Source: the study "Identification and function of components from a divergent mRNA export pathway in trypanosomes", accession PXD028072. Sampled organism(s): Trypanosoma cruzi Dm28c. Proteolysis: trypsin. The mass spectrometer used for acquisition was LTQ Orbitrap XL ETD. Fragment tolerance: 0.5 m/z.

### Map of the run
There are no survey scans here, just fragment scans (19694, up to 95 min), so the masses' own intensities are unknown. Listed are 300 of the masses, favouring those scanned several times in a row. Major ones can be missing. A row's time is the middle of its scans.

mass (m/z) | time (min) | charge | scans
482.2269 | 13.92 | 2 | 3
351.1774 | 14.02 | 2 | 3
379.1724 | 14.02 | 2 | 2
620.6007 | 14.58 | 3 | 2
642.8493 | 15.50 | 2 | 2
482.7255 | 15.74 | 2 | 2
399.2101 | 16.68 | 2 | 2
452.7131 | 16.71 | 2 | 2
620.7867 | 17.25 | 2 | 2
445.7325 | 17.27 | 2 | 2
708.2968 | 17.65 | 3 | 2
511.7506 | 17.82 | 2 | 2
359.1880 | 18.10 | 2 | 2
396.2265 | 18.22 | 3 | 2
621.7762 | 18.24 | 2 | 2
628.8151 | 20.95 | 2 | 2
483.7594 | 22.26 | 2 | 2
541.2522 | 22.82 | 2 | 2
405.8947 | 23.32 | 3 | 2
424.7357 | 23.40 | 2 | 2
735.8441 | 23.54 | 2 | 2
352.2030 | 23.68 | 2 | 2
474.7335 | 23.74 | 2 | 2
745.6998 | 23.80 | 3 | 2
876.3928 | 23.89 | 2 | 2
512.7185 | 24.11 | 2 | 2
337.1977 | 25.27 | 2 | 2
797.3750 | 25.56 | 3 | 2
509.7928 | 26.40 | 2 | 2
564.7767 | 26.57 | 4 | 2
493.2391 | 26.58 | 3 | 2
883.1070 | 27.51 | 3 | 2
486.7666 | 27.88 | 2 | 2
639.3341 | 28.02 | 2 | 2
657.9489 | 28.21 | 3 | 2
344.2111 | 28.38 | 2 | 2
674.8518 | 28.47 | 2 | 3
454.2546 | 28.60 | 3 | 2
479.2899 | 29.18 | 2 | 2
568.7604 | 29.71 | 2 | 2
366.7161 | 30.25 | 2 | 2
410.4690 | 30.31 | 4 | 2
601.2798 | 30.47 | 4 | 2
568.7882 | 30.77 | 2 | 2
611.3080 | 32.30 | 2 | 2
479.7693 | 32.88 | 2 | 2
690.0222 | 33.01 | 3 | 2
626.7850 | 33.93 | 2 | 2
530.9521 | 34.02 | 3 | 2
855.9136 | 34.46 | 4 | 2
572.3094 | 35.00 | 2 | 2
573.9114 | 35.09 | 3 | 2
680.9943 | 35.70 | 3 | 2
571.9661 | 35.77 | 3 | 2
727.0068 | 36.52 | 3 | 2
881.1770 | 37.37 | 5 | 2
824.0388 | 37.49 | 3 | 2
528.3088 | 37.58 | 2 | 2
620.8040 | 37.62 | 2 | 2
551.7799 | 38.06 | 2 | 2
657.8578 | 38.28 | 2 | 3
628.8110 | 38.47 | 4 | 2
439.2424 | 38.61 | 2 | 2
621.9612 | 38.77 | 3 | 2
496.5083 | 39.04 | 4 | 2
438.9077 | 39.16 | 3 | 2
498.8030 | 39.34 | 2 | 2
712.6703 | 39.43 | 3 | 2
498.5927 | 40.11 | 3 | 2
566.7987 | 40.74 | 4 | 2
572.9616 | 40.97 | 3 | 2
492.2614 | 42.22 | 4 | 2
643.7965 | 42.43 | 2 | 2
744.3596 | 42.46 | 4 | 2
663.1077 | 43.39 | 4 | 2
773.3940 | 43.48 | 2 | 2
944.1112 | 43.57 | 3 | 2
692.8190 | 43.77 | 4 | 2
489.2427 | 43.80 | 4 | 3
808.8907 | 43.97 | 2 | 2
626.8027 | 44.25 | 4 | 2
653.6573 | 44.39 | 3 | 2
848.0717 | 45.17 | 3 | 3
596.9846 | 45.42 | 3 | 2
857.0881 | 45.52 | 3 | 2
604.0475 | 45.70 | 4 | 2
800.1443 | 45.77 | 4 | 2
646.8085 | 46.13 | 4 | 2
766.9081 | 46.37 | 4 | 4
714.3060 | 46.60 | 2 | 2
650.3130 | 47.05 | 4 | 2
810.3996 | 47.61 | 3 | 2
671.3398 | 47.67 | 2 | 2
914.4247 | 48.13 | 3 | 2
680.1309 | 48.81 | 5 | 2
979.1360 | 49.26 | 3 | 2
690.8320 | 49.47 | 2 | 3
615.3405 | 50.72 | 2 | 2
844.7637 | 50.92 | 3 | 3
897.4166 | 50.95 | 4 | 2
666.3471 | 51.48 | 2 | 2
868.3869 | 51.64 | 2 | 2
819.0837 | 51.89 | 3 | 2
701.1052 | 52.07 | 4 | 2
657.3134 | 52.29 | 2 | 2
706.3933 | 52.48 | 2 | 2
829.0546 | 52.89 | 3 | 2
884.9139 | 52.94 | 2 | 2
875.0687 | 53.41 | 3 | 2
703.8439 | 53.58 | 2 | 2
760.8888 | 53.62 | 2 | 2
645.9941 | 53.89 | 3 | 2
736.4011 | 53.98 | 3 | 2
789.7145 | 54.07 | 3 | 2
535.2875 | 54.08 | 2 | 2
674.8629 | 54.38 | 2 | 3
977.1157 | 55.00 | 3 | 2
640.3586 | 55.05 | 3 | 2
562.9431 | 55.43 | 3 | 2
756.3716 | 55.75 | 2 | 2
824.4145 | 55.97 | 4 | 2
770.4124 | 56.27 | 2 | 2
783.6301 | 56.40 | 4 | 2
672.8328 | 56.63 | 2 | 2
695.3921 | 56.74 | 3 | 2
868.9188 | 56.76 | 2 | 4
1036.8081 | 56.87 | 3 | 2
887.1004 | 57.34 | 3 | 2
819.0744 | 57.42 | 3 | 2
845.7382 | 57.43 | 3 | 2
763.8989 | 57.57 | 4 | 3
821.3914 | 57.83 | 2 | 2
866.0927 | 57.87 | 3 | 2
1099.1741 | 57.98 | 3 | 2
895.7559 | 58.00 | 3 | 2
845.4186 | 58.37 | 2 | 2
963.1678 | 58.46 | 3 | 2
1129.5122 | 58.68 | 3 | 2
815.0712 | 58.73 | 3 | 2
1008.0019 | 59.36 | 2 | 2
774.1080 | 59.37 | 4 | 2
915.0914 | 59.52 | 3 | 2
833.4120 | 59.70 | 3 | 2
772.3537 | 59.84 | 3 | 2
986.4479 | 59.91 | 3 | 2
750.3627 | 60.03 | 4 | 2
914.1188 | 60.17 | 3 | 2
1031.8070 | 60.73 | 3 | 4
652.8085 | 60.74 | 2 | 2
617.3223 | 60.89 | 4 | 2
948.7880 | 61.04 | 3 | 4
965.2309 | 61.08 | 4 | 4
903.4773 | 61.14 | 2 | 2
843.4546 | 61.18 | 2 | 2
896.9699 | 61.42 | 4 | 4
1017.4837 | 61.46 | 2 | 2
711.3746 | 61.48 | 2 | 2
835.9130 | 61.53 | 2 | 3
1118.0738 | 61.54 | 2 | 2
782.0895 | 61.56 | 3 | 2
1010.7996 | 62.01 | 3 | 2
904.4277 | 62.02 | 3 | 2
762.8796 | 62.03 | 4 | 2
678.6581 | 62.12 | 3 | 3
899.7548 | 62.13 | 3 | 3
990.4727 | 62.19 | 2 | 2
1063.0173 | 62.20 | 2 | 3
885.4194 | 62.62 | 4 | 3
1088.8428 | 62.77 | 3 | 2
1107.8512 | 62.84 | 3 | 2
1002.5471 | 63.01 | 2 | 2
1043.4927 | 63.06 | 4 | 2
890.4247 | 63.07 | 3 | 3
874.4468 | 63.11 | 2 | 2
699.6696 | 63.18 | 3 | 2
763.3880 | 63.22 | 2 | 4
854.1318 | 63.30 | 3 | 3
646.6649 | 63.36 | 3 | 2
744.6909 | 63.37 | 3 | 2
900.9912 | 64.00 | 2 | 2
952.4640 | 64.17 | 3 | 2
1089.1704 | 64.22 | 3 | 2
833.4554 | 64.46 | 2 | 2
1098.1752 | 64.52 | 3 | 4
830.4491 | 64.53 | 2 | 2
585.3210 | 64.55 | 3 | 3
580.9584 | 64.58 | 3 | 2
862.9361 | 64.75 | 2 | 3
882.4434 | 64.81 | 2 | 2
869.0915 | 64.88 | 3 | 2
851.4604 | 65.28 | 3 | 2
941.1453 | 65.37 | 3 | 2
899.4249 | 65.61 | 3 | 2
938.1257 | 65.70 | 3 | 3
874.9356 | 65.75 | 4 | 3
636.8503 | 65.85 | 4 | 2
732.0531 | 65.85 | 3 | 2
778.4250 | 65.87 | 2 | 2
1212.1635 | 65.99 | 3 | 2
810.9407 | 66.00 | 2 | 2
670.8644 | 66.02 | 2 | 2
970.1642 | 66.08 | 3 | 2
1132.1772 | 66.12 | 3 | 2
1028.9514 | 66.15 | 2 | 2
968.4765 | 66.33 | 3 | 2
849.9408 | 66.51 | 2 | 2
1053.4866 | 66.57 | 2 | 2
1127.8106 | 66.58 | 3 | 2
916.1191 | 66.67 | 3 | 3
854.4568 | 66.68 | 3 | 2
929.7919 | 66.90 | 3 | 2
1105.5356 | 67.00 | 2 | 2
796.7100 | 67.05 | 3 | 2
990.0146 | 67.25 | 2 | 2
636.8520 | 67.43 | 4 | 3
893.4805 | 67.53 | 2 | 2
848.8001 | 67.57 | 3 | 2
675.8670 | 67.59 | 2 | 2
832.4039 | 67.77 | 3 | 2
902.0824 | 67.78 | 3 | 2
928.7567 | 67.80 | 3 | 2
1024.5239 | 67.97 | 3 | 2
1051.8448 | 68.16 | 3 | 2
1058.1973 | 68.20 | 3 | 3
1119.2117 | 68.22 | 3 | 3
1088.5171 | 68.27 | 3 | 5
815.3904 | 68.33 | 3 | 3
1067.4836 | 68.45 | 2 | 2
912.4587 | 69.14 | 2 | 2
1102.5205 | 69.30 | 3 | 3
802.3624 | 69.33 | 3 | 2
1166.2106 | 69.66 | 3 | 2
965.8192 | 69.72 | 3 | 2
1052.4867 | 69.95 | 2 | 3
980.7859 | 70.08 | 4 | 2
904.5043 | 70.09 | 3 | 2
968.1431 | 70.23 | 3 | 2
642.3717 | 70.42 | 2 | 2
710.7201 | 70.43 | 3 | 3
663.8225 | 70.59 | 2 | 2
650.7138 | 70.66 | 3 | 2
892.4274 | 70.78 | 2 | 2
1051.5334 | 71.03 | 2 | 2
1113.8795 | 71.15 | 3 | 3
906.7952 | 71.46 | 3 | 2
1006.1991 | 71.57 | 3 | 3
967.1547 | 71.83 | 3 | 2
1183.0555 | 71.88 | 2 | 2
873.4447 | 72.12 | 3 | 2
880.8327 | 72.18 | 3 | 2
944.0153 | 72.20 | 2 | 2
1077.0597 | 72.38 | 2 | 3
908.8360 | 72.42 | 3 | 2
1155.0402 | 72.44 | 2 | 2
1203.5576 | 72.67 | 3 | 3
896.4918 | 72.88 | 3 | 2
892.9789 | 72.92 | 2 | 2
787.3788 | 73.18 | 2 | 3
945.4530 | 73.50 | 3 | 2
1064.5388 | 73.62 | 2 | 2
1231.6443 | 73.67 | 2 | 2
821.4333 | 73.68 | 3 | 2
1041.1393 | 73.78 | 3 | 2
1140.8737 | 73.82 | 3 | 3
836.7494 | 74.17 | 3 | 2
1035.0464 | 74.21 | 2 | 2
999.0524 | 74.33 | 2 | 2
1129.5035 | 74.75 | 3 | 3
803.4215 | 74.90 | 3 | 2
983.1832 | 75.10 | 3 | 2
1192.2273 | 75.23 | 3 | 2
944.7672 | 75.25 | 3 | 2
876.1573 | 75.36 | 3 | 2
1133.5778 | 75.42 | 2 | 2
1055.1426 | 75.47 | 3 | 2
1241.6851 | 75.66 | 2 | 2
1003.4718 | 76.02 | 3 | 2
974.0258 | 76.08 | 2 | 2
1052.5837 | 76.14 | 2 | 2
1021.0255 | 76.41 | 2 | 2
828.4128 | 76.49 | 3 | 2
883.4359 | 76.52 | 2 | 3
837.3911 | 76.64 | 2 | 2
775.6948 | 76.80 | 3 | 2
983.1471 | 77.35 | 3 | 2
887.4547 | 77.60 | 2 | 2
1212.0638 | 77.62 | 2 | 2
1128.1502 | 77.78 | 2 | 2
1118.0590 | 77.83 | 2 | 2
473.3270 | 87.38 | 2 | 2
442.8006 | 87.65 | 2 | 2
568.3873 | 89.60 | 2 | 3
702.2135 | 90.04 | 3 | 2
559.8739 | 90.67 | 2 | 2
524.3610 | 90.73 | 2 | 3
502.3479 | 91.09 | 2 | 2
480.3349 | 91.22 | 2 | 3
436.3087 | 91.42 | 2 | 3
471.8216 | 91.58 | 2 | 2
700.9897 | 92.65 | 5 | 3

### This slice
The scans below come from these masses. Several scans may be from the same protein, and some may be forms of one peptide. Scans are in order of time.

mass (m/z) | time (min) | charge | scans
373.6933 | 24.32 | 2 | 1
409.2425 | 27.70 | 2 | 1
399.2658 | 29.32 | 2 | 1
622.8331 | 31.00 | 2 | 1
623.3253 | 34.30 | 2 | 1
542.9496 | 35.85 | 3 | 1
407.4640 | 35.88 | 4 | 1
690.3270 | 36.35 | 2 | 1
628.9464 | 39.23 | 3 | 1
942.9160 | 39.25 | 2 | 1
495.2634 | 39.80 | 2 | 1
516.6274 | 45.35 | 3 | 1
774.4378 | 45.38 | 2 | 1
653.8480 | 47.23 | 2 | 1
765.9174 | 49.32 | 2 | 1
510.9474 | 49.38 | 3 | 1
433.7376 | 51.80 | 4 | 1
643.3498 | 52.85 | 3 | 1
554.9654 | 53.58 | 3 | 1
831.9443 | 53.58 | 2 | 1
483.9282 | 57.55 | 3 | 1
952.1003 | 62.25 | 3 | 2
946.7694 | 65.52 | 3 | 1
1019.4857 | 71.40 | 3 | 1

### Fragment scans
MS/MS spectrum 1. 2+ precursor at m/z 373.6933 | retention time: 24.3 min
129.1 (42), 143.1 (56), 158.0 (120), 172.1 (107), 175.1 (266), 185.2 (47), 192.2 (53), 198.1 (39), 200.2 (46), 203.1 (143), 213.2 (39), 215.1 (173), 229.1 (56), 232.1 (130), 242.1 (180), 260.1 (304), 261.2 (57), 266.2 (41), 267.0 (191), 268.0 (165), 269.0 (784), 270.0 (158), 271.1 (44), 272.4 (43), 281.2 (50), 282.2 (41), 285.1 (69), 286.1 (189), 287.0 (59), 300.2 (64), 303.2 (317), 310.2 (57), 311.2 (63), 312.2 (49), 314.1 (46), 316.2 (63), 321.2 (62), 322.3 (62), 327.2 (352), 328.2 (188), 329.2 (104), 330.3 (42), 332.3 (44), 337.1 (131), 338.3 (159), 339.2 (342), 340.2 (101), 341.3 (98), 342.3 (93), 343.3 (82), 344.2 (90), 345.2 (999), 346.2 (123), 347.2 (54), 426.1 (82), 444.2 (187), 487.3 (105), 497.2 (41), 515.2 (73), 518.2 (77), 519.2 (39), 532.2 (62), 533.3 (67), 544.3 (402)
Top hit: DSGIAAGR
Reliability: fairly confident, 85%
Labelled peaks: 158.0 y_1-NH3, 175.1 a_2 or y_1, 185.2 b_2-H2O, 203.1 b_2, 215.1 y_2-NH3, 232.1 y_2 or a_3, 242.1 b_3-H2O, 260.1 b_3, 285.1 y_3-H2O, 286.1 y_3-NH3, 303.2 y_3, 426.1 b_5-H2O, 444.2 b_5, 487.3 y_5, 497.2 b_6-H2O, 515.2 b_6, 544.3 y_6

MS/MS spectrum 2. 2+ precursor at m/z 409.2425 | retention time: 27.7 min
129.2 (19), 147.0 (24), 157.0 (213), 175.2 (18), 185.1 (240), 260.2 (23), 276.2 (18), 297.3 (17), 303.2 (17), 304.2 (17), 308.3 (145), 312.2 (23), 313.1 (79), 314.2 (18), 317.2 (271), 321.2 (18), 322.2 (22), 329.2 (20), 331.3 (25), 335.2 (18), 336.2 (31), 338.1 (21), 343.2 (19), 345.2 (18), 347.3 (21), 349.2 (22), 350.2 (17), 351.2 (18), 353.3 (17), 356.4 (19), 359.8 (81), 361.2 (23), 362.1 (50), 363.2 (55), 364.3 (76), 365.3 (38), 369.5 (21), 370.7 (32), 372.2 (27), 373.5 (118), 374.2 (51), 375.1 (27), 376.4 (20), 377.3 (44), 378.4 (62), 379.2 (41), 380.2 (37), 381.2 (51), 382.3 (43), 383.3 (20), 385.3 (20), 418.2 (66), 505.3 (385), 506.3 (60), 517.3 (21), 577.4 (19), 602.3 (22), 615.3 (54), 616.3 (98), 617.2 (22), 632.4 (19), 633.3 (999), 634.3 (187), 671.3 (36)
Top hit: ALQSSALK
Reliability: confident, 99%
Labelled peaks: 147.0 y_1, 157.0 a_2, 185.1 b_2, 260.2 y_2, 308.3 y_6-H2O++, 313.1 b_3, 317.2 y_6++, 331.3 y_3, 372.2 a_4, 418.2 y_4, 505.3 y_5, 506.3 y_5 13C, 615.3 y_6-H2O, 616.3 y_6-NH3, 617.2 y_6-NH3 13C, 633.3 y_6, 634.3 y_6 13C, 671.3 b_7

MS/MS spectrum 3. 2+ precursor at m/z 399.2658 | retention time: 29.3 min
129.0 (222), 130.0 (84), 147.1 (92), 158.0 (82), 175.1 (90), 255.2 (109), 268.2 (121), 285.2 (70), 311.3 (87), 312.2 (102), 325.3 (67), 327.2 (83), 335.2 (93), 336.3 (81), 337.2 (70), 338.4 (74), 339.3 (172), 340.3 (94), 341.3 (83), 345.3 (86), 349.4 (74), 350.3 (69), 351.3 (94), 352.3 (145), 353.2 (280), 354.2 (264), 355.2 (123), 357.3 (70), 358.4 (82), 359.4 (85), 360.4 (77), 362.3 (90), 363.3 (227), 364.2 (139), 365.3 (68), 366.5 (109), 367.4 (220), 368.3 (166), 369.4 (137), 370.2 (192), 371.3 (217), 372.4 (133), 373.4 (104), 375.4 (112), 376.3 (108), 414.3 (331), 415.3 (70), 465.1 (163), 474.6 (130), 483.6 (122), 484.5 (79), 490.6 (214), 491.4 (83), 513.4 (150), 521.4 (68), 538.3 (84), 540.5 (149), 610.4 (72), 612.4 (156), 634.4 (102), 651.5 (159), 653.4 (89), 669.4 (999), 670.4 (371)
Top hit: KGVVPGIK
Reliability: confident, 99%
Labelled peaks: 147.1 y_1, 268.2 b_3-NH3, 285.2 b_3, 335.2 y_7++, 414.3 y_4, 415.3 y_4 13C, 513.4 y_5, 521.4 b_6-NH3, 538.3 b_6, 612.4 y_6, 634.4 b_7-NH3, 651.5 b_7, 669.4 y_7, 670.4 y_7 13C

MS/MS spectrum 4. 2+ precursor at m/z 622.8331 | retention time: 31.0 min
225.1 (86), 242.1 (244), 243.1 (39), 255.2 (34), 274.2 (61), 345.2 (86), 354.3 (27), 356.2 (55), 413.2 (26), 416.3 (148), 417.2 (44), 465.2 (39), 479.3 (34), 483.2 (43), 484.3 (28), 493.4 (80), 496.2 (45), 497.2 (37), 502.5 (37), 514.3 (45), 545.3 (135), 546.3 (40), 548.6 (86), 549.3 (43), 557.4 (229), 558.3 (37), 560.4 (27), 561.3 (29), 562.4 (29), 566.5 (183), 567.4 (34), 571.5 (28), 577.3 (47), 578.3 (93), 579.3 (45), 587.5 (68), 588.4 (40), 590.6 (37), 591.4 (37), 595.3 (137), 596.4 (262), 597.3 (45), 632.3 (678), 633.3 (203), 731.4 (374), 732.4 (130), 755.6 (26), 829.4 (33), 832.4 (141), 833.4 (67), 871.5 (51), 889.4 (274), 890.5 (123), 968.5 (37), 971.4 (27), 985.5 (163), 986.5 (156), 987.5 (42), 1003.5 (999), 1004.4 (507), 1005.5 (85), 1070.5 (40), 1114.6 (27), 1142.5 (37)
Top hit: IQNGTVSEAAVR
Reliability: confident, 99%
Labelled peaks: 225.1 b_2-NH3, 242.1 b_2, 274.2 y_2, 345.2 y_3, 356.2 b_3, 413.2 b_4, 416.3 y_4, 417.2 y_4 13C, 496.2 b_5-H2O, 514.3 b_5, 545.3 y_5, 546.3 y_5 13C, 557.4 y_11-H2O++, 566.5 y_11++, 595.3 b_6-H2O, 632.3 y_6, 633.3 y_6 13C, 731.4 y_7, 732.4 y_7 13C, 829.4 b_8, 832.4 y_8, 833.4 y_8 13C, 871.5 y_9-H2O, 889.4 y_9, 890.5 y_9 13C, 971.4 b_10, 985.5 y_10-H2O, 1003.5 y_10, 1004.4 y_10 13C, 1070.5 b_11, 1114.6 y_11-NH3

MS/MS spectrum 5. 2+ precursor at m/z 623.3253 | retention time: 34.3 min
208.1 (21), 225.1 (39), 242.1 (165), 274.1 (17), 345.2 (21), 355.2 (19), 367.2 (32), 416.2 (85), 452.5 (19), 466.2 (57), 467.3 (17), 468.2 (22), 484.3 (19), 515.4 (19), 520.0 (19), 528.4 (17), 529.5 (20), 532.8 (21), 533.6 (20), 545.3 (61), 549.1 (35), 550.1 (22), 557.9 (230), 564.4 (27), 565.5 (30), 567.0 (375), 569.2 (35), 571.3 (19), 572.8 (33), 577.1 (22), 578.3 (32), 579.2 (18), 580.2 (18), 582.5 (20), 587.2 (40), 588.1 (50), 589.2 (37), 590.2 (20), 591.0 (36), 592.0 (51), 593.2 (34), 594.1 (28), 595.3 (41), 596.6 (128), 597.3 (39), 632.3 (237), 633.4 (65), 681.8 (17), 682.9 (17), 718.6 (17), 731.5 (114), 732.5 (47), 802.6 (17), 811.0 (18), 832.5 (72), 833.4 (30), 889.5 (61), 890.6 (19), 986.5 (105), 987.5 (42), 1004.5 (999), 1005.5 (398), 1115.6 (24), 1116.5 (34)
Against scan 4, this peptide measures about 0.98 Da heavier. The peaks in common include that scan's b_2, y_3, y_4, y_5, y_6, y_7, y_8 and y_9.
Top hit: IQN(+0.98)GTVSEAAVR
Reliability: confident, 98%
Labelled peaks: 225.1 b_2-NH3, 242.1 b_2, 345.2 y_3, 416.2 y_4, 545.3 y_5, 557.9 y_11-H2O++, 567.0 y_11++, 632.3 y_6, 633.4 y_6 13C, 731.5 y_7, 732.5 y_7 13C, 832.5 y_8, 833.4 y_8 13C, 889.5 y_9, 890.6 y_9 13C, 986.5 y_10-H2O, 1004.5 y_10, 1005.5 y_10 13C, 1115.6 y_11-NH3

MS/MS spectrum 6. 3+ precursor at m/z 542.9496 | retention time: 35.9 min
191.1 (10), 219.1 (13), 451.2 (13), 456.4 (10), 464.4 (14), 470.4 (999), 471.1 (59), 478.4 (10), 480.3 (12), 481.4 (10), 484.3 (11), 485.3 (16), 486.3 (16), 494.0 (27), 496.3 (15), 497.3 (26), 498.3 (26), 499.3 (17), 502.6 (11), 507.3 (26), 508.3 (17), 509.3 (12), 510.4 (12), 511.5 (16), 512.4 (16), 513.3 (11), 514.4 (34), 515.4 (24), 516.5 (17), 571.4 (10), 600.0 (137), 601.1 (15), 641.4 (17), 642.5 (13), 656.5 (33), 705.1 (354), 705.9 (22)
Top hit: FAPLGLSNTEEHRR
Reliability: fairly confident, 90%
Labelled peaks: 470.4 y_12+++, 471.1 y_7++, 494.0 y_13+++, 600.0 y_10++, 656.5 y_11++, 705.1 y_12++

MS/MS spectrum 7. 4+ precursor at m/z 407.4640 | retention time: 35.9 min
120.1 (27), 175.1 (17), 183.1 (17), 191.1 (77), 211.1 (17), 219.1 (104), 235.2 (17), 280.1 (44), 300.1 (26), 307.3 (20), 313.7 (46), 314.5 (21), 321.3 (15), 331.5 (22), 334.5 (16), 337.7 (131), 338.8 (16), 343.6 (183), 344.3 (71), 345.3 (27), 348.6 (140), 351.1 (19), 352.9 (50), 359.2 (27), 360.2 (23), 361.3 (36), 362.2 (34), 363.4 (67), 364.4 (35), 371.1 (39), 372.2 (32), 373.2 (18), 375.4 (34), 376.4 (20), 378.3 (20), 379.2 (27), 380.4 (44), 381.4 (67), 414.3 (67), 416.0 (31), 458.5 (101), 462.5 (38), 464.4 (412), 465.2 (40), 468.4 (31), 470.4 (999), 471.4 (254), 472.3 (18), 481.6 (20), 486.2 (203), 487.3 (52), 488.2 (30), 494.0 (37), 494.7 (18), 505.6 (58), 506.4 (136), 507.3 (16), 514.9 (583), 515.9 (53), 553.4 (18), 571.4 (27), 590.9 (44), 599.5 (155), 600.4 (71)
Top hit: FAPLGLSNTEEHRR
Reliability: confident, 99%
Labelled peaks: 191.1 a_2, 219.1 b_2, 343.6 b_7++ or y_8+++, 464.4 y_12-H2O+++, 470.4 y_12+++, 486.2 b_5, 487.3 b_5 13C, 514.9 y_8++, 599.5 b_6, 600.4 b_6 13C

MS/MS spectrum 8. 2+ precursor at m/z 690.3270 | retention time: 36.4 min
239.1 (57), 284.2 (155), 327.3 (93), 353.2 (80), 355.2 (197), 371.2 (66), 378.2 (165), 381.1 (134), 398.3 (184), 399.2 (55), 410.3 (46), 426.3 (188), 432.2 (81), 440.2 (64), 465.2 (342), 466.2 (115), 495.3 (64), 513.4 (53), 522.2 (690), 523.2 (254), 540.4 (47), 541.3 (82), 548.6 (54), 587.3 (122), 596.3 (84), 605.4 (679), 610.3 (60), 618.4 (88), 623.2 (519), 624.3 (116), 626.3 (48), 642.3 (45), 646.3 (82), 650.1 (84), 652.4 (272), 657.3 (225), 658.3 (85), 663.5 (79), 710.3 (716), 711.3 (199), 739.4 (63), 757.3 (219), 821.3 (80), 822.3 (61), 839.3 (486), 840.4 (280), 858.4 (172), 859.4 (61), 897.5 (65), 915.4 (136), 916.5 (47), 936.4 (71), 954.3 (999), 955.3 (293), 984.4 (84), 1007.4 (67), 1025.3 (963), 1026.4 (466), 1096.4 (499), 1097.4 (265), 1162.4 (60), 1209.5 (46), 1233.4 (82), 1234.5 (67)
Top hit: GLLAADESTGSC(+57.02)AK
Reliability: confident, 99%
Labelled peaks: 284.2 b_3, 327.3 a_4, 355.2 b_4, 378.2 y_3, 398.3 a_5, 426.3 b_5, 465.2 y_4, 466.2 y_4 13C, 522.2 y_5, 541.3 b_6, 596.3 y_12-H2O++, 605.4 y_12++, 623.2 y_6, 624.3 y_6 13C, 642.3 a_7, 710.3 y_7, 711.3 y_7 13C, 739.4 b_8-H2O, 757.3 b_8, 821.3 y_8-H2O, 839.3 y_8, 858.4 b_9, 859.4 b_9 13C, 897.5 b_10-H2O, 915.4 b_10, 916.5 b_10 13C, 936.4 y_9-H2O, 954.3 y_9, 955.3 y_9 13C, 984.4 b_11-H2O, 1007.4 y_10-H2O, 1025.3 y_10, 1026.4 y_10 13C, 1096.4 y_11, 1097.4 y_11 13C, 1162.4 b_12, 1209.5 y_12, 1233.4 b_13, 1234.5 b_13 13C

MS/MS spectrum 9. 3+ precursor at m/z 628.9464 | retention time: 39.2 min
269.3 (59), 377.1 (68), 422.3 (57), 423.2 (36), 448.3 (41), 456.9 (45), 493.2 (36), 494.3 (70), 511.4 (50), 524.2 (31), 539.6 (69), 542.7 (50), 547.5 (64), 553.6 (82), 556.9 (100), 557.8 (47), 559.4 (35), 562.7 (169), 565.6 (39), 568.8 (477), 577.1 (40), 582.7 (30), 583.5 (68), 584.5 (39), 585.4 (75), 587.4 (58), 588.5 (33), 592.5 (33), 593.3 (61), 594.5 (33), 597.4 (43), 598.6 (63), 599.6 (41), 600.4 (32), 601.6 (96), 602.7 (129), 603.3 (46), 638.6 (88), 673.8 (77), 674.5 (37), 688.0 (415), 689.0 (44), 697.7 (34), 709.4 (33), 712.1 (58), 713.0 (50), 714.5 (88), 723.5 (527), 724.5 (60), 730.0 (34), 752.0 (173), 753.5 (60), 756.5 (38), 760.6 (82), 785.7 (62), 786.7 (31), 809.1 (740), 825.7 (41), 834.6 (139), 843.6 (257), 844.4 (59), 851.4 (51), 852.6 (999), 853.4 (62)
Top hit: AEDDKESHSLYVAGNSY
Reliability: confident, 99%
Labelled peaks: 556.9 b_10++, 559.4 b_5, 562.7 y_15+++ or b_16-H2O+++, 568.8 b_16+++, 638.6 b_11++, 688.0 b_12++, 714.5 b_13-H2O++, 723.5 b_13++, 752.0 b_14++, 809.1 b_15++, 852.6 b_16++

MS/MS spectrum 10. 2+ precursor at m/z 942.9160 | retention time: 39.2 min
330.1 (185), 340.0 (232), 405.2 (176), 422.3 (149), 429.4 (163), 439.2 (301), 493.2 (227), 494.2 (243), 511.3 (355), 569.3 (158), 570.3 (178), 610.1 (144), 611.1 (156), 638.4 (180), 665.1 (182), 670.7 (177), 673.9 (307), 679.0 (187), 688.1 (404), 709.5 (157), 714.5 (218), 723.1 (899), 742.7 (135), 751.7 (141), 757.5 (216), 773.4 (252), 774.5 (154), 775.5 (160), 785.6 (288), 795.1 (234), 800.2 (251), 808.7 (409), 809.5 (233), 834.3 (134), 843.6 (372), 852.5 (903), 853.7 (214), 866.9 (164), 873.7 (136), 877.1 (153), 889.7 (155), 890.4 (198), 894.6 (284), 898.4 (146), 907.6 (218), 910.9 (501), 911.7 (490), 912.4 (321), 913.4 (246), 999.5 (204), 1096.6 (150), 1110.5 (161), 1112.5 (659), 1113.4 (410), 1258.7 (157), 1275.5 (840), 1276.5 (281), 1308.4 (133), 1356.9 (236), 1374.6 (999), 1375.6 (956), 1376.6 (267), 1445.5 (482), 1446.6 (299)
Top hit: AEDDKESHSLYVAGNSY
Reliability: confident, 99%
Labelled peaks: 493.2 y_5-H2O, 494.2 y_5-NH3, 511.3 y_5, 610.1 y_6, 638.4 b_11++, 688.1 b_6, 773.4 y_7, 774.5 y_7 13C, 775.5 b_7, 785.6 y_14++, 852.5 b_16++, 907.6 y_16++, 912.4 b_8, 999.5 b_9, 1110.5 y_10, 1112.5 b_10, 1113.4 b_10 13C, 1275.5 b_11, 1276.5 b_11 13C, 1374.6 b_12, 1375.6 b_12 13C, 1445.5 b_13, 1446.6 b_13 13C

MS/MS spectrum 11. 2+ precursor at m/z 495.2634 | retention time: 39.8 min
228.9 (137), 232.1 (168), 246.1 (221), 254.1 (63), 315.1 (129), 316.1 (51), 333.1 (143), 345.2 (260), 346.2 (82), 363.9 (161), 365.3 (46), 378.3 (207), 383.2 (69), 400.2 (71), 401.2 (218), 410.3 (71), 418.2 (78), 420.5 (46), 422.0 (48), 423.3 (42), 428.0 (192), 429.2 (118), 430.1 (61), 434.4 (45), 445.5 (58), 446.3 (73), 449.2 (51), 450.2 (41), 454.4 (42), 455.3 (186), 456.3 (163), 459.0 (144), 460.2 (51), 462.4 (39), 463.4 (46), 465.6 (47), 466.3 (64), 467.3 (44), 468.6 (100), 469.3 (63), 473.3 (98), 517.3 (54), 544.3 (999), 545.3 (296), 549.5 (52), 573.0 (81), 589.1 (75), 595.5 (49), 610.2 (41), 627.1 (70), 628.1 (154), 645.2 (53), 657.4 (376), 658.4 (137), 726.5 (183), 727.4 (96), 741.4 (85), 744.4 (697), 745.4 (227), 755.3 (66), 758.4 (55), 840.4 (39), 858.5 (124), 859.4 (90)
Top hit: MNSLAQLGR
Reliability: confident, 99%
Labelled peaks: 232.1 y_2, 246.1 b_2, 315.1 b_3-H2O, 333.1 b_3, 345.2 y_3, 418.2 a_4, 446.3 b_4, 455.3 y_4-H2O, 473.3 y_4, 517.3 b_5, 544.3 y_5, 545.3 y_5 13C, 657.4 y_6, 658.4 y_6 13C, 726.5 y_7-H2O, 741.4 b_7-NH3, 744.4 y_7, 745.4 y_7 13C, 758.4 b_7, 840.4 y_8-H2O, 858.5 y_8

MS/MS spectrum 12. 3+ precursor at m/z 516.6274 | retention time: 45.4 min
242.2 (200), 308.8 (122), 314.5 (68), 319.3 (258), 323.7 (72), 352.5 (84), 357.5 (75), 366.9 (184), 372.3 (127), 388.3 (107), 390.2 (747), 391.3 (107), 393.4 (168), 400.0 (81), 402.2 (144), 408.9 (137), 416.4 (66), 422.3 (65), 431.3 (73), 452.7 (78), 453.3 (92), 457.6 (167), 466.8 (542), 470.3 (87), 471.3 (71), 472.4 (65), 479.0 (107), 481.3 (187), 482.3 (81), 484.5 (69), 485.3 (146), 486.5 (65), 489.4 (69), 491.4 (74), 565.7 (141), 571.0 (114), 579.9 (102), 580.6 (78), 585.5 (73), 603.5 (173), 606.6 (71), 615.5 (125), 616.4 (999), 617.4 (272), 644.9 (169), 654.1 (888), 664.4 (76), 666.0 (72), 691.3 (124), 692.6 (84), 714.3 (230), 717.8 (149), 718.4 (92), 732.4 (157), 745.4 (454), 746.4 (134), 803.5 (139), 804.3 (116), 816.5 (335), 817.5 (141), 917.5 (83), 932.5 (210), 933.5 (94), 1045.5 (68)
Top hit: LKTPYEAELIATAK
Reliability: confident, 99%
Labelled peaks: 242.2 b_2, 308.8 y_6++, 319.3 y_3, 366.9 b_6++, 390.2 y_4, 391.3 y_4 13C, 393.4 b_7-H2O++, 402.2 b_7++, 408.9 y_8++, 422.3 b_4-H2O, 466.8 b_8++, 485.3 y_5-H2O, 486.5 y_5-H2O 13C, 571.0 b_10-H2O++, 579.9 b_10++, 603.5 y_11++ or b_5, 615.5 b_11++, 616.4 y_6, 617.4 y_6 13C, 654.1 y_12++, 666.0 b_12++, 714.3 b_6-H2O, 717.8 y_13++, 732.4 b_6, 745.4 y_7, 746.4 y_7 13C, 803.5 b_7, 816.5 y_8, 817.5 y_8 13C, 932.5 b_8, 933.5 b_8 13C, 1045.5 b_9

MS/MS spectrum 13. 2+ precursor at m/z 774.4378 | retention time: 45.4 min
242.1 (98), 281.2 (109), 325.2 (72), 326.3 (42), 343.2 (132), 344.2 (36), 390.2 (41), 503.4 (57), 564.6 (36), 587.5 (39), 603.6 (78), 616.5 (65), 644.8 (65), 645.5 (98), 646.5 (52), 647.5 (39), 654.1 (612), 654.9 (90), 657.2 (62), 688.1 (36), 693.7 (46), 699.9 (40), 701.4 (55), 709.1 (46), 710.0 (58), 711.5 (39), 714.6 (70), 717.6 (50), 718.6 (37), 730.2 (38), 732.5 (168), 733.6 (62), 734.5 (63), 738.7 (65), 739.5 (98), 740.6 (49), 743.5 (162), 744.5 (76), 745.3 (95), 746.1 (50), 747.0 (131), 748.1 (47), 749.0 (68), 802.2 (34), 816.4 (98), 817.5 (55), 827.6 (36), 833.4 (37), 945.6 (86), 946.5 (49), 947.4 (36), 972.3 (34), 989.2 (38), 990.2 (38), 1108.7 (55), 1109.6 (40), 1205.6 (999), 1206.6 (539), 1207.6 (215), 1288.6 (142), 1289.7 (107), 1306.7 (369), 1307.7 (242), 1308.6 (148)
The same neutral mass as scan 12, at another charge and at about the same time. The peaks in common include scan 12's b_2, b_6, y_4, y_6, y_7, y_8 and y_12++.
Top hit: LKTPYEAELIATAK
Reliability: confident, 99%
Labelled peaks: 242.1 b_2, 325.2 b_3-H2O, 343.2 b_3, 390.2 y_4, 503.4 y_5, 616.5 y_6, 654.1 y_12++, 732.5 b_6, 733.6 b_6 13C, 745.3 y_7, 746.1 y_7 13C, 816.4 y_8, 817.5 y_8 13C, 945.6 y_9, 946.5 y_9 13C, 1108.7 y_10, 1109.6 y_10 13C, 1205.6 y_11, 1206.6 y_11 13C, 1288.6 y_12-H2O, 1289.7 y_12-H2O 13C, 1306.7 y_12, 1307.7 y_12 13C

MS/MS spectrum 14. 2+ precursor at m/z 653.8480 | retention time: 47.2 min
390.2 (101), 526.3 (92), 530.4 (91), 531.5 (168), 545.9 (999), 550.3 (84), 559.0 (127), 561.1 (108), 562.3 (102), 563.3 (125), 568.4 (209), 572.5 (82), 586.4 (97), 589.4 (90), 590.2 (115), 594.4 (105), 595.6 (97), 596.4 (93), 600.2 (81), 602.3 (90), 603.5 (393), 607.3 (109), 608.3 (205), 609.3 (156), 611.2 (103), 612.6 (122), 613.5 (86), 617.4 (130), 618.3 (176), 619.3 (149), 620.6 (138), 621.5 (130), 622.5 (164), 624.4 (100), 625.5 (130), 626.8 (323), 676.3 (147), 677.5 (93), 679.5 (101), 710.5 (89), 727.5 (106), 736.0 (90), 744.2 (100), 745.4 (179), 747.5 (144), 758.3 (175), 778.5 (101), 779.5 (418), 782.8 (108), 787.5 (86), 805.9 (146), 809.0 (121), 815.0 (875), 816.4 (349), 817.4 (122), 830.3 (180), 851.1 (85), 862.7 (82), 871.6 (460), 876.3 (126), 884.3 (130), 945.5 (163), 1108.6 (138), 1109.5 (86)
Against scan 12, the neutral mass is about 241.18 Da lighter. The peaks in common include scan 12's y_4, y_7 and y_8.
Top hit: TPYEAELIATAK
Reliability: confident, 99%
Labelled peaks: 390.2 y_4, 603.5 y_11++, 745.4 y_7, 816.4 y_8, 817.4 y_8 13C, 945.5 y_9, 1108.6 y_10, 1109.5 y_10 13C

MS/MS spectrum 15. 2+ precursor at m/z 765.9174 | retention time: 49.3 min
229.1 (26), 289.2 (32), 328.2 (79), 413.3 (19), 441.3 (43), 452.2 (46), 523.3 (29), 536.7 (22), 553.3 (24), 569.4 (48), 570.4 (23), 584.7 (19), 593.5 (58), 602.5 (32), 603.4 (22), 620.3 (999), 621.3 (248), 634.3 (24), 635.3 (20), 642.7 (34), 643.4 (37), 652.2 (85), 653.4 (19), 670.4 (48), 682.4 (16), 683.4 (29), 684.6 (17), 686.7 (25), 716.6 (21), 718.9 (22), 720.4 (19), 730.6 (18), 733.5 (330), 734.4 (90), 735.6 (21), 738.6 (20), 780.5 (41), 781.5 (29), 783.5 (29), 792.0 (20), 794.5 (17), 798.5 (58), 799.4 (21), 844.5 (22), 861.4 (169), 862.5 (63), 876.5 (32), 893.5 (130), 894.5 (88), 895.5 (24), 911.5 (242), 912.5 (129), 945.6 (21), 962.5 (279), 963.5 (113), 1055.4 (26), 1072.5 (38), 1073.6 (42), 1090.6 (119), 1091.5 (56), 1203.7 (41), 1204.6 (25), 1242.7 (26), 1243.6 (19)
Top hit: VEVLQTQLPAYNR
Reliability: confident, 99%
Labelled peaks: 229.1 b_2, 289.2 y_2, 328.2 b_3, 441.3 b_4, 452.2 y_3, 523.3 y_4, 569.4 b_5, 570.4 b_5 13C, 620.3 y_5, 621.3 y_5 13C, 652.2 y_11++, 653.4 b_6-NH3, 670.4 b_6, 733.5 y_6, 734.4 y_6 13C, 780.5 b_7-H2O, 798.5 b_7, 799.4 b_7 13C, 844.5 y_7-NH3, 861.4 y_7, 862.5 y_7 13C, 893.5 b_8-H2O, 911.5 b_8, 912.5 b_8 13C, 945.6 y_8-NH3, 962.5 y_8, 963.5 y_8 13C, 1072.5 y_9-H2O, 1073.6 y_9-NH3, 1090.6 y_9, 1091.5 y_9 13C, 1203.7 y_10, 1204.6 y_10 13C, 1242.7 b_11, 1243.6 b_11 13C

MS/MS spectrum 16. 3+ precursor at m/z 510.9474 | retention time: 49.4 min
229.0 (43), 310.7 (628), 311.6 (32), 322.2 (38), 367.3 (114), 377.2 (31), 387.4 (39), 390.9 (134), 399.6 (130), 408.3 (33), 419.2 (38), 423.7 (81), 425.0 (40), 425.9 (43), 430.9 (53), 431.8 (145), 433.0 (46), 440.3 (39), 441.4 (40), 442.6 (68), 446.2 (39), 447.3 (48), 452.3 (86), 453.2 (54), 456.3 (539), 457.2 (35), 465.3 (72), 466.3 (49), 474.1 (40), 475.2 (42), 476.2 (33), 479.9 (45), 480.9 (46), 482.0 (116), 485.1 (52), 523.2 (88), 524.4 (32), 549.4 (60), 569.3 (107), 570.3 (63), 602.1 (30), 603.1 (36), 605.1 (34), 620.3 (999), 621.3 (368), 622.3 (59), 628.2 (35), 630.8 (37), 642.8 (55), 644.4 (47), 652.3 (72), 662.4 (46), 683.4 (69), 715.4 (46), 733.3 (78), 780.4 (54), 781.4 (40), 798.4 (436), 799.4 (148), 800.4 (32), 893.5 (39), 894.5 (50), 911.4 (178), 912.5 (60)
Same neutral mass as scan 15, at another charge and at about the same time. The peaks in common include scan 15's b_4, b_5, b_7, b_8, y_3, y_4, y_5 and y_6.
Top hit: VEVLQTQLPAYNR
Reliability: confident, 99%
Labelled peaks: 229.0 b_2, 310.7 y_5++, 367.3 y_6++, 390.9 b_7-H2O++, 399.6 b_7++, 441.4 b_4, 452.3 y_3, 456.3 b_8++, 482.0 y_8++, 523.2 y_4, 524.4 y_4 13C, 569.3 b_5, 620.3 y_5, 621.3 y_5 13C, 733.3 y_6, 780.4 b_7-H2O, 798.4 b_7, 799.4 b_7 13C, 893.5 b_8-H2O, 911.4 b_8, 912.5 b_8 13C

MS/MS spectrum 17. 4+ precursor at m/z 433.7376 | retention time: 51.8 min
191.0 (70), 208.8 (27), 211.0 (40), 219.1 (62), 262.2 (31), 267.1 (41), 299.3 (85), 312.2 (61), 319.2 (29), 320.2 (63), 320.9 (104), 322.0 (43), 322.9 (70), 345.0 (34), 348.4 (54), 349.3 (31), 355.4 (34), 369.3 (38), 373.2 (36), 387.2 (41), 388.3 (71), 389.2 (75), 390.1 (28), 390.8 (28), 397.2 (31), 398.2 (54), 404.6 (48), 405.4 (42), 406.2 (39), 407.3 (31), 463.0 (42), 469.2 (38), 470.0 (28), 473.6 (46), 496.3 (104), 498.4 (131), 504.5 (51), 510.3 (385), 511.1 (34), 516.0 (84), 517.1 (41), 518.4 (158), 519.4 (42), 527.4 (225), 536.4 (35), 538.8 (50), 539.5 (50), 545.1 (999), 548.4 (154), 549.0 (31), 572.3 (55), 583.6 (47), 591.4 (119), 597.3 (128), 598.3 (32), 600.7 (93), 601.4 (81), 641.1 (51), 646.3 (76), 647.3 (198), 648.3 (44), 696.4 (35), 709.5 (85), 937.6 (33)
Top hit: VSQHVWAEVVTALHR
Reliability: confident, 99%
Labelled peaks: 299.3 y_5++, 312.2 y_2, 496.3 y_4, 498.4 y_9++, 516.0 y_13+++, 545.1 y_14+++, 591.4 y_10++, 597.3 y_5, 598.3 y_5 13C, 696.4 y_6, 709.5 y_12++, 937.6 b_8

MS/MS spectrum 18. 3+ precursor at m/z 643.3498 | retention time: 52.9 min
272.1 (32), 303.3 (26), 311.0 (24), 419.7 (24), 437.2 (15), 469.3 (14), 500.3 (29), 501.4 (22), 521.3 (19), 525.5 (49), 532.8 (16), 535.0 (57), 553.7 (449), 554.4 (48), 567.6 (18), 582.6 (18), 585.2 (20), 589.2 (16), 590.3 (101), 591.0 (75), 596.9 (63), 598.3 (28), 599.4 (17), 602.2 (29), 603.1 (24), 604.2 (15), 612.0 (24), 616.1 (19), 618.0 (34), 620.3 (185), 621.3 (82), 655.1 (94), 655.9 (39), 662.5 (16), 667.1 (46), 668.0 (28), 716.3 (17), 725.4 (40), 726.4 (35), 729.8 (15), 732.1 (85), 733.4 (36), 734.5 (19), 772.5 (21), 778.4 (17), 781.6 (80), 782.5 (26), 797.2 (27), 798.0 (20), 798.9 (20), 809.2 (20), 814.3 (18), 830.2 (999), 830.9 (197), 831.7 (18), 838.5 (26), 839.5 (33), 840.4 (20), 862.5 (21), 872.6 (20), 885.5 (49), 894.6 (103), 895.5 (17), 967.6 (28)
Compared with scan 16, this peptide measures about 397.21 Da heavier. The peaks in common include scan 16's y_5 and y_6. Shifted by that mass, divided by the ion's charge: that scan's b_4 to 838.5 (b_7 here), b_8++ to 655.1 (b_11++ here).
Top hit: (+42.01)-AQRVEVLQTQLPAYNR
Reliability: fairly confident, 90%
Labelled peaks: 272.1 y_2-NH3, 620.3 y_5, 621.3 y_5 13C, 655.1 b_11++, 725.4 b_6, 733.4 y_6, 734.5 y_6 13C, 838.5 b_7

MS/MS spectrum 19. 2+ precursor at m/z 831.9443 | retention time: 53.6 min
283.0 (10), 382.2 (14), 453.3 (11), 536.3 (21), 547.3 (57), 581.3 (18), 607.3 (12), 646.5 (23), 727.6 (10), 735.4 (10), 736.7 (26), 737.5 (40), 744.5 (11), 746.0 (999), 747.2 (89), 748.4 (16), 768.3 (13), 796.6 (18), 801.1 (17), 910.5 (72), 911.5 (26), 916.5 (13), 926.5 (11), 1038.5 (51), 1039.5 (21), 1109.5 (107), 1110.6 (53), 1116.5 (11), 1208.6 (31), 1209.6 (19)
Top hit: ATPGQVAQYTVSTLAR
Reliability: confident, 99%
Labelled peaks: 536.3 b_6-H2O, 547.3 y_5, 607.3 b_7-H2O, 646.5 y_6, 746.0 y_14++, 910.5 y_8, 911.5 y_8 13C, 1038.5 y_9, 1039.5 y_9 13C, 1109.5 y_10, 1110.6 y_10 13C, 1208.6 y_11, 1209.6 y_11 13C

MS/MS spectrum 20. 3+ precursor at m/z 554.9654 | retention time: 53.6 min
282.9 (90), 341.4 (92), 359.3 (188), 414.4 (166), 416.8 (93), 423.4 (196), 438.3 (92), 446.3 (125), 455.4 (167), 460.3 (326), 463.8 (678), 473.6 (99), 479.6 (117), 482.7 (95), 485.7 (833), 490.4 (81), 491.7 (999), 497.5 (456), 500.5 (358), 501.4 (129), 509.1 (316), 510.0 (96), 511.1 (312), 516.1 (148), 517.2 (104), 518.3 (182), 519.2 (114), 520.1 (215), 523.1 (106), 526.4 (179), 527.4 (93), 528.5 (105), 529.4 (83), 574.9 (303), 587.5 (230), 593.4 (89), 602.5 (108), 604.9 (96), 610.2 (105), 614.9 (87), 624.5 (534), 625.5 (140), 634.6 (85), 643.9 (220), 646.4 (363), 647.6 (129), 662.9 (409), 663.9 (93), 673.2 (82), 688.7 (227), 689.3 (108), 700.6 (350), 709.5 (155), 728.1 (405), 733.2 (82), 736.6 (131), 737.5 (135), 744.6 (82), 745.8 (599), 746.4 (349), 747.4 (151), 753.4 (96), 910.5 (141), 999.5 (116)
The same neutral mass as scan 19, at another charge and at about the same time. Recurring here: that scan's y_6, y_8 and y_14++.
Top hit: ATPGQVAQYTVSTLAR
Reliability: confident, 99%
Labelled peaks: 359.3 y_3, 438.3 b_5-NH3, 455.4 b_5, 460.3 y_4, 500.5 b_10-H2O++, 509.1 b_10++, 520.1 y_9++, 602.5 b_12++, 604.9 y_11++, 646.4 y_6, 700.6 b_14-H2O++, 709.5 b_14++, 745.8 y_14++, 753.4 b_8, 910.5 y_8

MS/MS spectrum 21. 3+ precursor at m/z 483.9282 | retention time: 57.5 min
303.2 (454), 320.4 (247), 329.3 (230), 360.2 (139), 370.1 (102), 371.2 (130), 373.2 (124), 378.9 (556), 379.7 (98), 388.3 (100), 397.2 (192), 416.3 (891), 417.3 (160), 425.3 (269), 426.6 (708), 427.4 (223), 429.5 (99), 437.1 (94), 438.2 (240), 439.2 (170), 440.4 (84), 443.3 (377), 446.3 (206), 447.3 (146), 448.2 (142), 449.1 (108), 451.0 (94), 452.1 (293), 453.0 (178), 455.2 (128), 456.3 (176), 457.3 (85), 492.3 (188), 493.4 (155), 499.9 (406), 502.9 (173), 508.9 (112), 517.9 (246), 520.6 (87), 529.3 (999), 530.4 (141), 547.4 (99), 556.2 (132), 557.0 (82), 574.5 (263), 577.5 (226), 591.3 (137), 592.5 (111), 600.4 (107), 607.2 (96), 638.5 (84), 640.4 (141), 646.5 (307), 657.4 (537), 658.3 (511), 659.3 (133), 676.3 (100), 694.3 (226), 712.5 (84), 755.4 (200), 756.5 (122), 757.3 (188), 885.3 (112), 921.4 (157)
Top hit: ASTGETFVQLLQR
Reliability: confident, 99%
Labelled peaks: 303.2 y_2, 378.9 y_6++, 397.2 b_8++, 416.3 y_3, 417.3 y_3 13C, 446.3 b_5, 502.9 y_8++, 517.9 b_10++, 529.3 y_4, 530.4 y_4 13C, 574.5 b_11++, 638.5 b_12++, 640.4 y_5-NH3, 646.5 y_11++, 657.4 y_5, 676.3 b_7-H2O, 694.3 b_7, 921.4 b_9

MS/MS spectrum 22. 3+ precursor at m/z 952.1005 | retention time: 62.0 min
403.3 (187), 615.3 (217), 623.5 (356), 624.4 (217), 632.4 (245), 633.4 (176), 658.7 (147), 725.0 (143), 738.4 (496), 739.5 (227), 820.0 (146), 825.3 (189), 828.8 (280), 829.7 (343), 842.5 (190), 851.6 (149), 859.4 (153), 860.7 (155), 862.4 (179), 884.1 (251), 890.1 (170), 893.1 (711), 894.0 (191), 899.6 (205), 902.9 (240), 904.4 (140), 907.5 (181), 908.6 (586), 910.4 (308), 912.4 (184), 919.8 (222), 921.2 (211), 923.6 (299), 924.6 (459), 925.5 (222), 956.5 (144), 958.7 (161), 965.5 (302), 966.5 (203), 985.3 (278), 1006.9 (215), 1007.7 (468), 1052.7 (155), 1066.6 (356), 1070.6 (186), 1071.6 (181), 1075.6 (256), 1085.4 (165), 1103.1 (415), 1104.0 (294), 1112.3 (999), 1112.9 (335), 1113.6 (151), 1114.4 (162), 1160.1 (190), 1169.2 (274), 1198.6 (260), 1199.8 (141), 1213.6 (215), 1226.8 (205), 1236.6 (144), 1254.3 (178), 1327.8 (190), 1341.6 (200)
Top hit: TDMGLNPLVEGAEGEQM(+15.99)TGGLDGYVER
Reliability: confident, 99%
Labelled peaks: 403.3 y_3, 615.3 b_6-NH3, 623.5 y_5, 632.4 b_6, 738.4 y_6, 739.5 y_6 13C, 842.5 b_8, 851.6 y_7, 893.1 y_17++, 908.6 y_8, 924.6 b_9-NH3, 925.5 b_9-NH3 13C, 965.5 y_9, 966.5 y_9 13C, 1006.9 y_19++, 1066.6 y_10, 1070.6 b_10, 1112.3 y_21++, 1169.2 y_22++, 1198.6 b_12, 1199.8 b_12 13C, 1213.6 y_11, 1226.8 b_24++, 1254.3 y_24++, 1327.8 b_13, 1341.6 y_12

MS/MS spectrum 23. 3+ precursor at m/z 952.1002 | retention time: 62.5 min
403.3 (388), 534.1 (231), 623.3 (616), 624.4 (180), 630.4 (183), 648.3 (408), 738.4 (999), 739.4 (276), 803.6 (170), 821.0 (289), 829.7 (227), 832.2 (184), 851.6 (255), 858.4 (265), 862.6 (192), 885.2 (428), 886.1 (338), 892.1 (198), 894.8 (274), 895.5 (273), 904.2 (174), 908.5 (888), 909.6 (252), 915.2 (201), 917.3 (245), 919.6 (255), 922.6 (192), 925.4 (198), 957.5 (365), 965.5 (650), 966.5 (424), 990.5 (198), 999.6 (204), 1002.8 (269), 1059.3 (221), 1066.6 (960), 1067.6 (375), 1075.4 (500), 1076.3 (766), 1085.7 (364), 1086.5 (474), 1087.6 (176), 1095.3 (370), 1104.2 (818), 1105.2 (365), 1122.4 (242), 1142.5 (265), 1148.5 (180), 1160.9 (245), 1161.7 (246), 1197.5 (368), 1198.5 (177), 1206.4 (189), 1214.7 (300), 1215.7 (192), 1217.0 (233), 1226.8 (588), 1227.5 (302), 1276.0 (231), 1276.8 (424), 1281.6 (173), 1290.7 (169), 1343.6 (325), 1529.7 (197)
Same precursor as scan 22. A modification may sit on another residue here, which would move the fragments between the two sites. Shared peaks include scan 22's b_24++, y_3, y_5, y_6, y_7, y_8, y_9 and y_10.
Top hit: TDM(+15.99)GLNPLVEGAEGEQMTGGLDGYVER
Reliability: confident, 99%
Labelled peaks: 403.3 y_3, 534.1 y_10++ or b_5, 623.3 y_5, 624.4 y_5 13C, 630.4 b_6-H2O, 648.3 b_6, 738.4 y_6, 739.4 y_6 13C, 821.0 y_15++, 829.7 b_16++, 851.6 y_7, 858.4 b_8, 885.2 y_17++, 894.8 b_17++, 908.5 y_8, 909.6 y_8 13C, 957.5 b_9, 965.5 y_9, 966.5 y_9 13C, 1002.8 b_20++, 1059.3 b_21++, 1066.6 y_10, 1067.6 y_10 13C, 1086.5 b_10, 1087.6 b_10 13C, 1104.2 y_21++, 1160.9 y_22++, 1197.5 y_11, 1198.5 y_11 13C, 1214.7 b_12, 1215.7 b_12 13C, 1226.8 b_24++, 1276.0 b_25++, 1343.6 b_13, 1529.7 b_15

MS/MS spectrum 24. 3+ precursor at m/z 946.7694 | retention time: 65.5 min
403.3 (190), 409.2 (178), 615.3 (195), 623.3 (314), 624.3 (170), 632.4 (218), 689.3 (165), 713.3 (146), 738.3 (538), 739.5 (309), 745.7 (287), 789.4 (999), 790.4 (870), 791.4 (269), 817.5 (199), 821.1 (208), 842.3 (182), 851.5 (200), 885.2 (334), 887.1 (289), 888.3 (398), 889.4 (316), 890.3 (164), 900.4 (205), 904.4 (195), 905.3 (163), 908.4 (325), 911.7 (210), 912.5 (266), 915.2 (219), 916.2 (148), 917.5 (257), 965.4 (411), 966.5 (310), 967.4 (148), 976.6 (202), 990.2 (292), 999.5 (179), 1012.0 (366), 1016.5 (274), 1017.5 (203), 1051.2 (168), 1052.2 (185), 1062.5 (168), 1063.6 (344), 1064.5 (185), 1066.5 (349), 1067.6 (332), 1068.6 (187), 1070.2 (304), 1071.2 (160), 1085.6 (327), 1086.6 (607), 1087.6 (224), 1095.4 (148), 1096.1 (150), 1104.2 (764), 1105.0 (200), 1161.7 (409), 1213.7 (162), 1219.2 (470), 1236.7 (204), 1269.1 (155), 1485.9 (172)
Against scan 23, the neutral mass is about 15.99 Da lighter. Recurring here: scan 23's y_6, y_7, y_8, y_9, y_10, y_15++, y_17++ and y_21++. Moved by the same mass, divided by the ion's charge: that scan's b_6 to 632.4, b_8 to 842.3, b_17++ to 887.1, b_21++ to 1051.2.
Top hit: TDMGLNPLVEGAEGEQMTGGLDGYVER
Reliability: fairly confident, 90%
Labelled peaks: 403.3 y_3, 623.3 y_5, 624.3 y_5 13C, 632.4 b_6, 738.3 y_6, 739.5 y_6 13C, 821.1 y_15++, 842.3 b_8, 851.5 y_7, 885.2 y_17++, 887.1 b_17++, 908.4 y_8, 965.4 y_9, 966.5 y_9 13C, 1051.2 b_21++, 1066.5 y_10, 1104.2 y_21++

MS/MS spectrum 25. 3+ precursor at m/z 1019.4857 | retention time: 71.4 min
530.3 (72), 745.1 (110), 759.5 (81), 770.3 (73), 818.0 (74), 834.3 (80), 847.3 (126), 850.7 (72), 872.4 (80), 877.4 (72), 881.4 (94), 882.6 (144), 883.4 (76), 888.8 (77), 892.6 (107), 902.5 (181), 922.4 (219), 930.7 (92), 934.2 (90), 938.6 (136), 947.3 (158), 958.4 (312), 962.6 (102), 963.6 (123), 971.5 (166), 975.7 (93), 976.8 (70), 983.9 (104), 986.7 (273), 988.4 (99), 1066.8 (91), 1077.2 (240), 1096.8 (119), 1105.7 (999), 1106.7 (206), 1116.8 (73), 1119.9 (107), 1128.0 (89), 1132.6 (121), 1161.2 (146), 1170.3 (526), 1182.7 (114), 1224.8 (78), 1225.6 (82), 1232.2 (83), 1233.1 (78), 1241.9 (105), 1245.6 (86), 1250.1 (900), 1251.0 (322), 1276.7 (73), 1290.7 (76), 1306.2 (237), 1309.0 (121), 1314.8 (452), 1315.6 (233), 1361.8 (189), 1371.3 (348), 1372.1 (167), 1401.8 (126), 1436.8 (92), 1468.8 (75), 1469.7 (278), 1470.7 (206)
Top hit: ALMLEC(+57.02)EGMEQYISGVILHDETVYQK
Reliability: confident, 99%
Labelled peaks: 530.3 a_5, 745.1 y_13++, 847.3 b_7, 882.6 y_7, 947.3 y_16++, 958.4 y_24+++, 1077.2 y_18++, 1096.8 y_19-H2O++, 1105.7 y_19++, 1132.6 y_9, 1170.3 y_20++, 1245.6 y_10, 1250.1 y_21++, 1314.8 y_22++, 1371.3 y_23++, 1401.8 y_12, 1436.8 y_24++

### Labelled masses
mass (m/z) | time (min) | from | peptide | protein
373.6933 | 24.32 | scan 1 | DSGIAAGR | Fructose-bisphosphate aldolase (A0A2V2VNN9)
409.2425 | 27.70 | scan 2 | ALQSSALK | Fructose-bisphosphate aldolase (A0A2V2VNN9)
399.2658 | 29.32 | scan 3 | KGVVPGIK | Fructose-bisphosphate aldolase (A0A2V2VNN9)
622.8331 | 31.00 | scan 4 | IQNGTVSEAAVR | Fructose-bisphosphate aldolase (A0A2V2VNN9)
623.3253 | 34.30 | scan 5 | IQN(+0.98)GTVSEAAVR | Fructose-bisphosphate aldolase (A0A2V2VNN9)
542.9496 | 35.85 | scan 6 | FAPLGLSNTEEHRR | Fructose-bisphosphate aldolase (A0A2V2VNN9)
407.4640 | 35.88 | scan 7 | FAPLGLSNTEEHRR | Fructose-bisphosphate aldolase (A0A2V2VNN9)
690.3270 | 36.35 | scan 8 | GLLAADESTGSC(+57.02)AK | Fructose-bisphosphate aldolase (A0A2V2VNN9)
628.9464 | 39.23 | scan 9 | AEDDKESHSLYVAGNSY | Fructose-bisphosphate aldolase (A0A2V2VNN9)
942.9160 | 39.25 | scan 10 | AEDDKESHSLYVAGNSY | Fructose-bisphosphate aldolase (A0A2V2VNN9)
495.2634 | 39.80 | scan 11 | MNSLAQLGR | Fructose-bisphosphate aldolase (A0A2V2VNN9)
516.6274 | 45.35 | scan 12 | LKTPYEAELIATAK | Fructose-bisphosphate aldolase (A0A2V2VNN9)
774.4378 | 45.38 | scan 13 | LKTPYEAELIATAK | Fructose-bisphosphate aldolase (A0A2V2VNN9)
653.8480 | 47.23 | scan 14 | TPYEAELIATAK | Fructose-bisphosphate aldolase (A0A2V2VNN9)
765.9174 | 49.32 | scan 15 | VEVLQTQLPAYNR | Fructose-bisphosphate aldolase (A0A2V2VNN9)
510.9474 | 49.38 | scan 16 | VEVLQTQLPAYNR | Fructose-bisphosphate aldolase (A0A2V2VNN9)
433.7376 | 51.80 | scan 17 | VSQHVWAEVVTALHR | Fructose-bisphosphate aldolase (A0A2V2VNN9)
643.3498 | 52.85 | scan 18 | (+42.01)-AQRVEVLQTQLPAYNR | Fructose-bisphosphate aldolase (A0A2V2VNN9)
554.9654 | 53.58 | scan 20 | ATPGQVAQYTVSTLAR | Fructose-bisphosphate aldolase (A0A2V2VNN9)
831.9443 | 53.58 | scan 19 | ATPGQVAQYTVSTLAR | Fructose-bisphosphate aldolase (A0A2V2VNN9)
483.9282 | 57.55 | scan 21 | ASTGETFVQLLQR | Fructose-bisphosphate aldolase (A0A2V2VNN9)
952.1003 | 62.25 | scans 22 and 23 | TDM(+15.99)GLNPLVEGAEGEQMTGGLDGYVER | Fructose-bisphosphate aldolase (A0A2V2VNN9)
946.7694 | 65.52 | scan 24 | TDMGLNPLVEGAEGEQMTGGLDGYVER | Fructose-bisphosphate aldolase (A0A2V2VNN9)
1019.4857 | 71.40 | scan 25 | ALMLEC(+57.02)EGMEQYISGVILHDETVYQK | Fructose-bisphosphate aldolase (A0A2V2VNN9)

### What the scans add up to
- Scans 1, 2, 3, 4, 5, 6, 7, 8, 9, 10, 11, 12, 13, 14, 15, 16, 17, 18, 19, 20, 21, 22, 23, 24 and 25: 17 peptides of Fructose-bisphosphate aldolase (C4B63_13g270, A0A2V2VNN9). These scans cover residues 2-31, 39-52, 54-67, 71-144, 164-175, 215-229, 254-269, 315-322, 328-335, 344-352 and 356-372 of its 372 residues.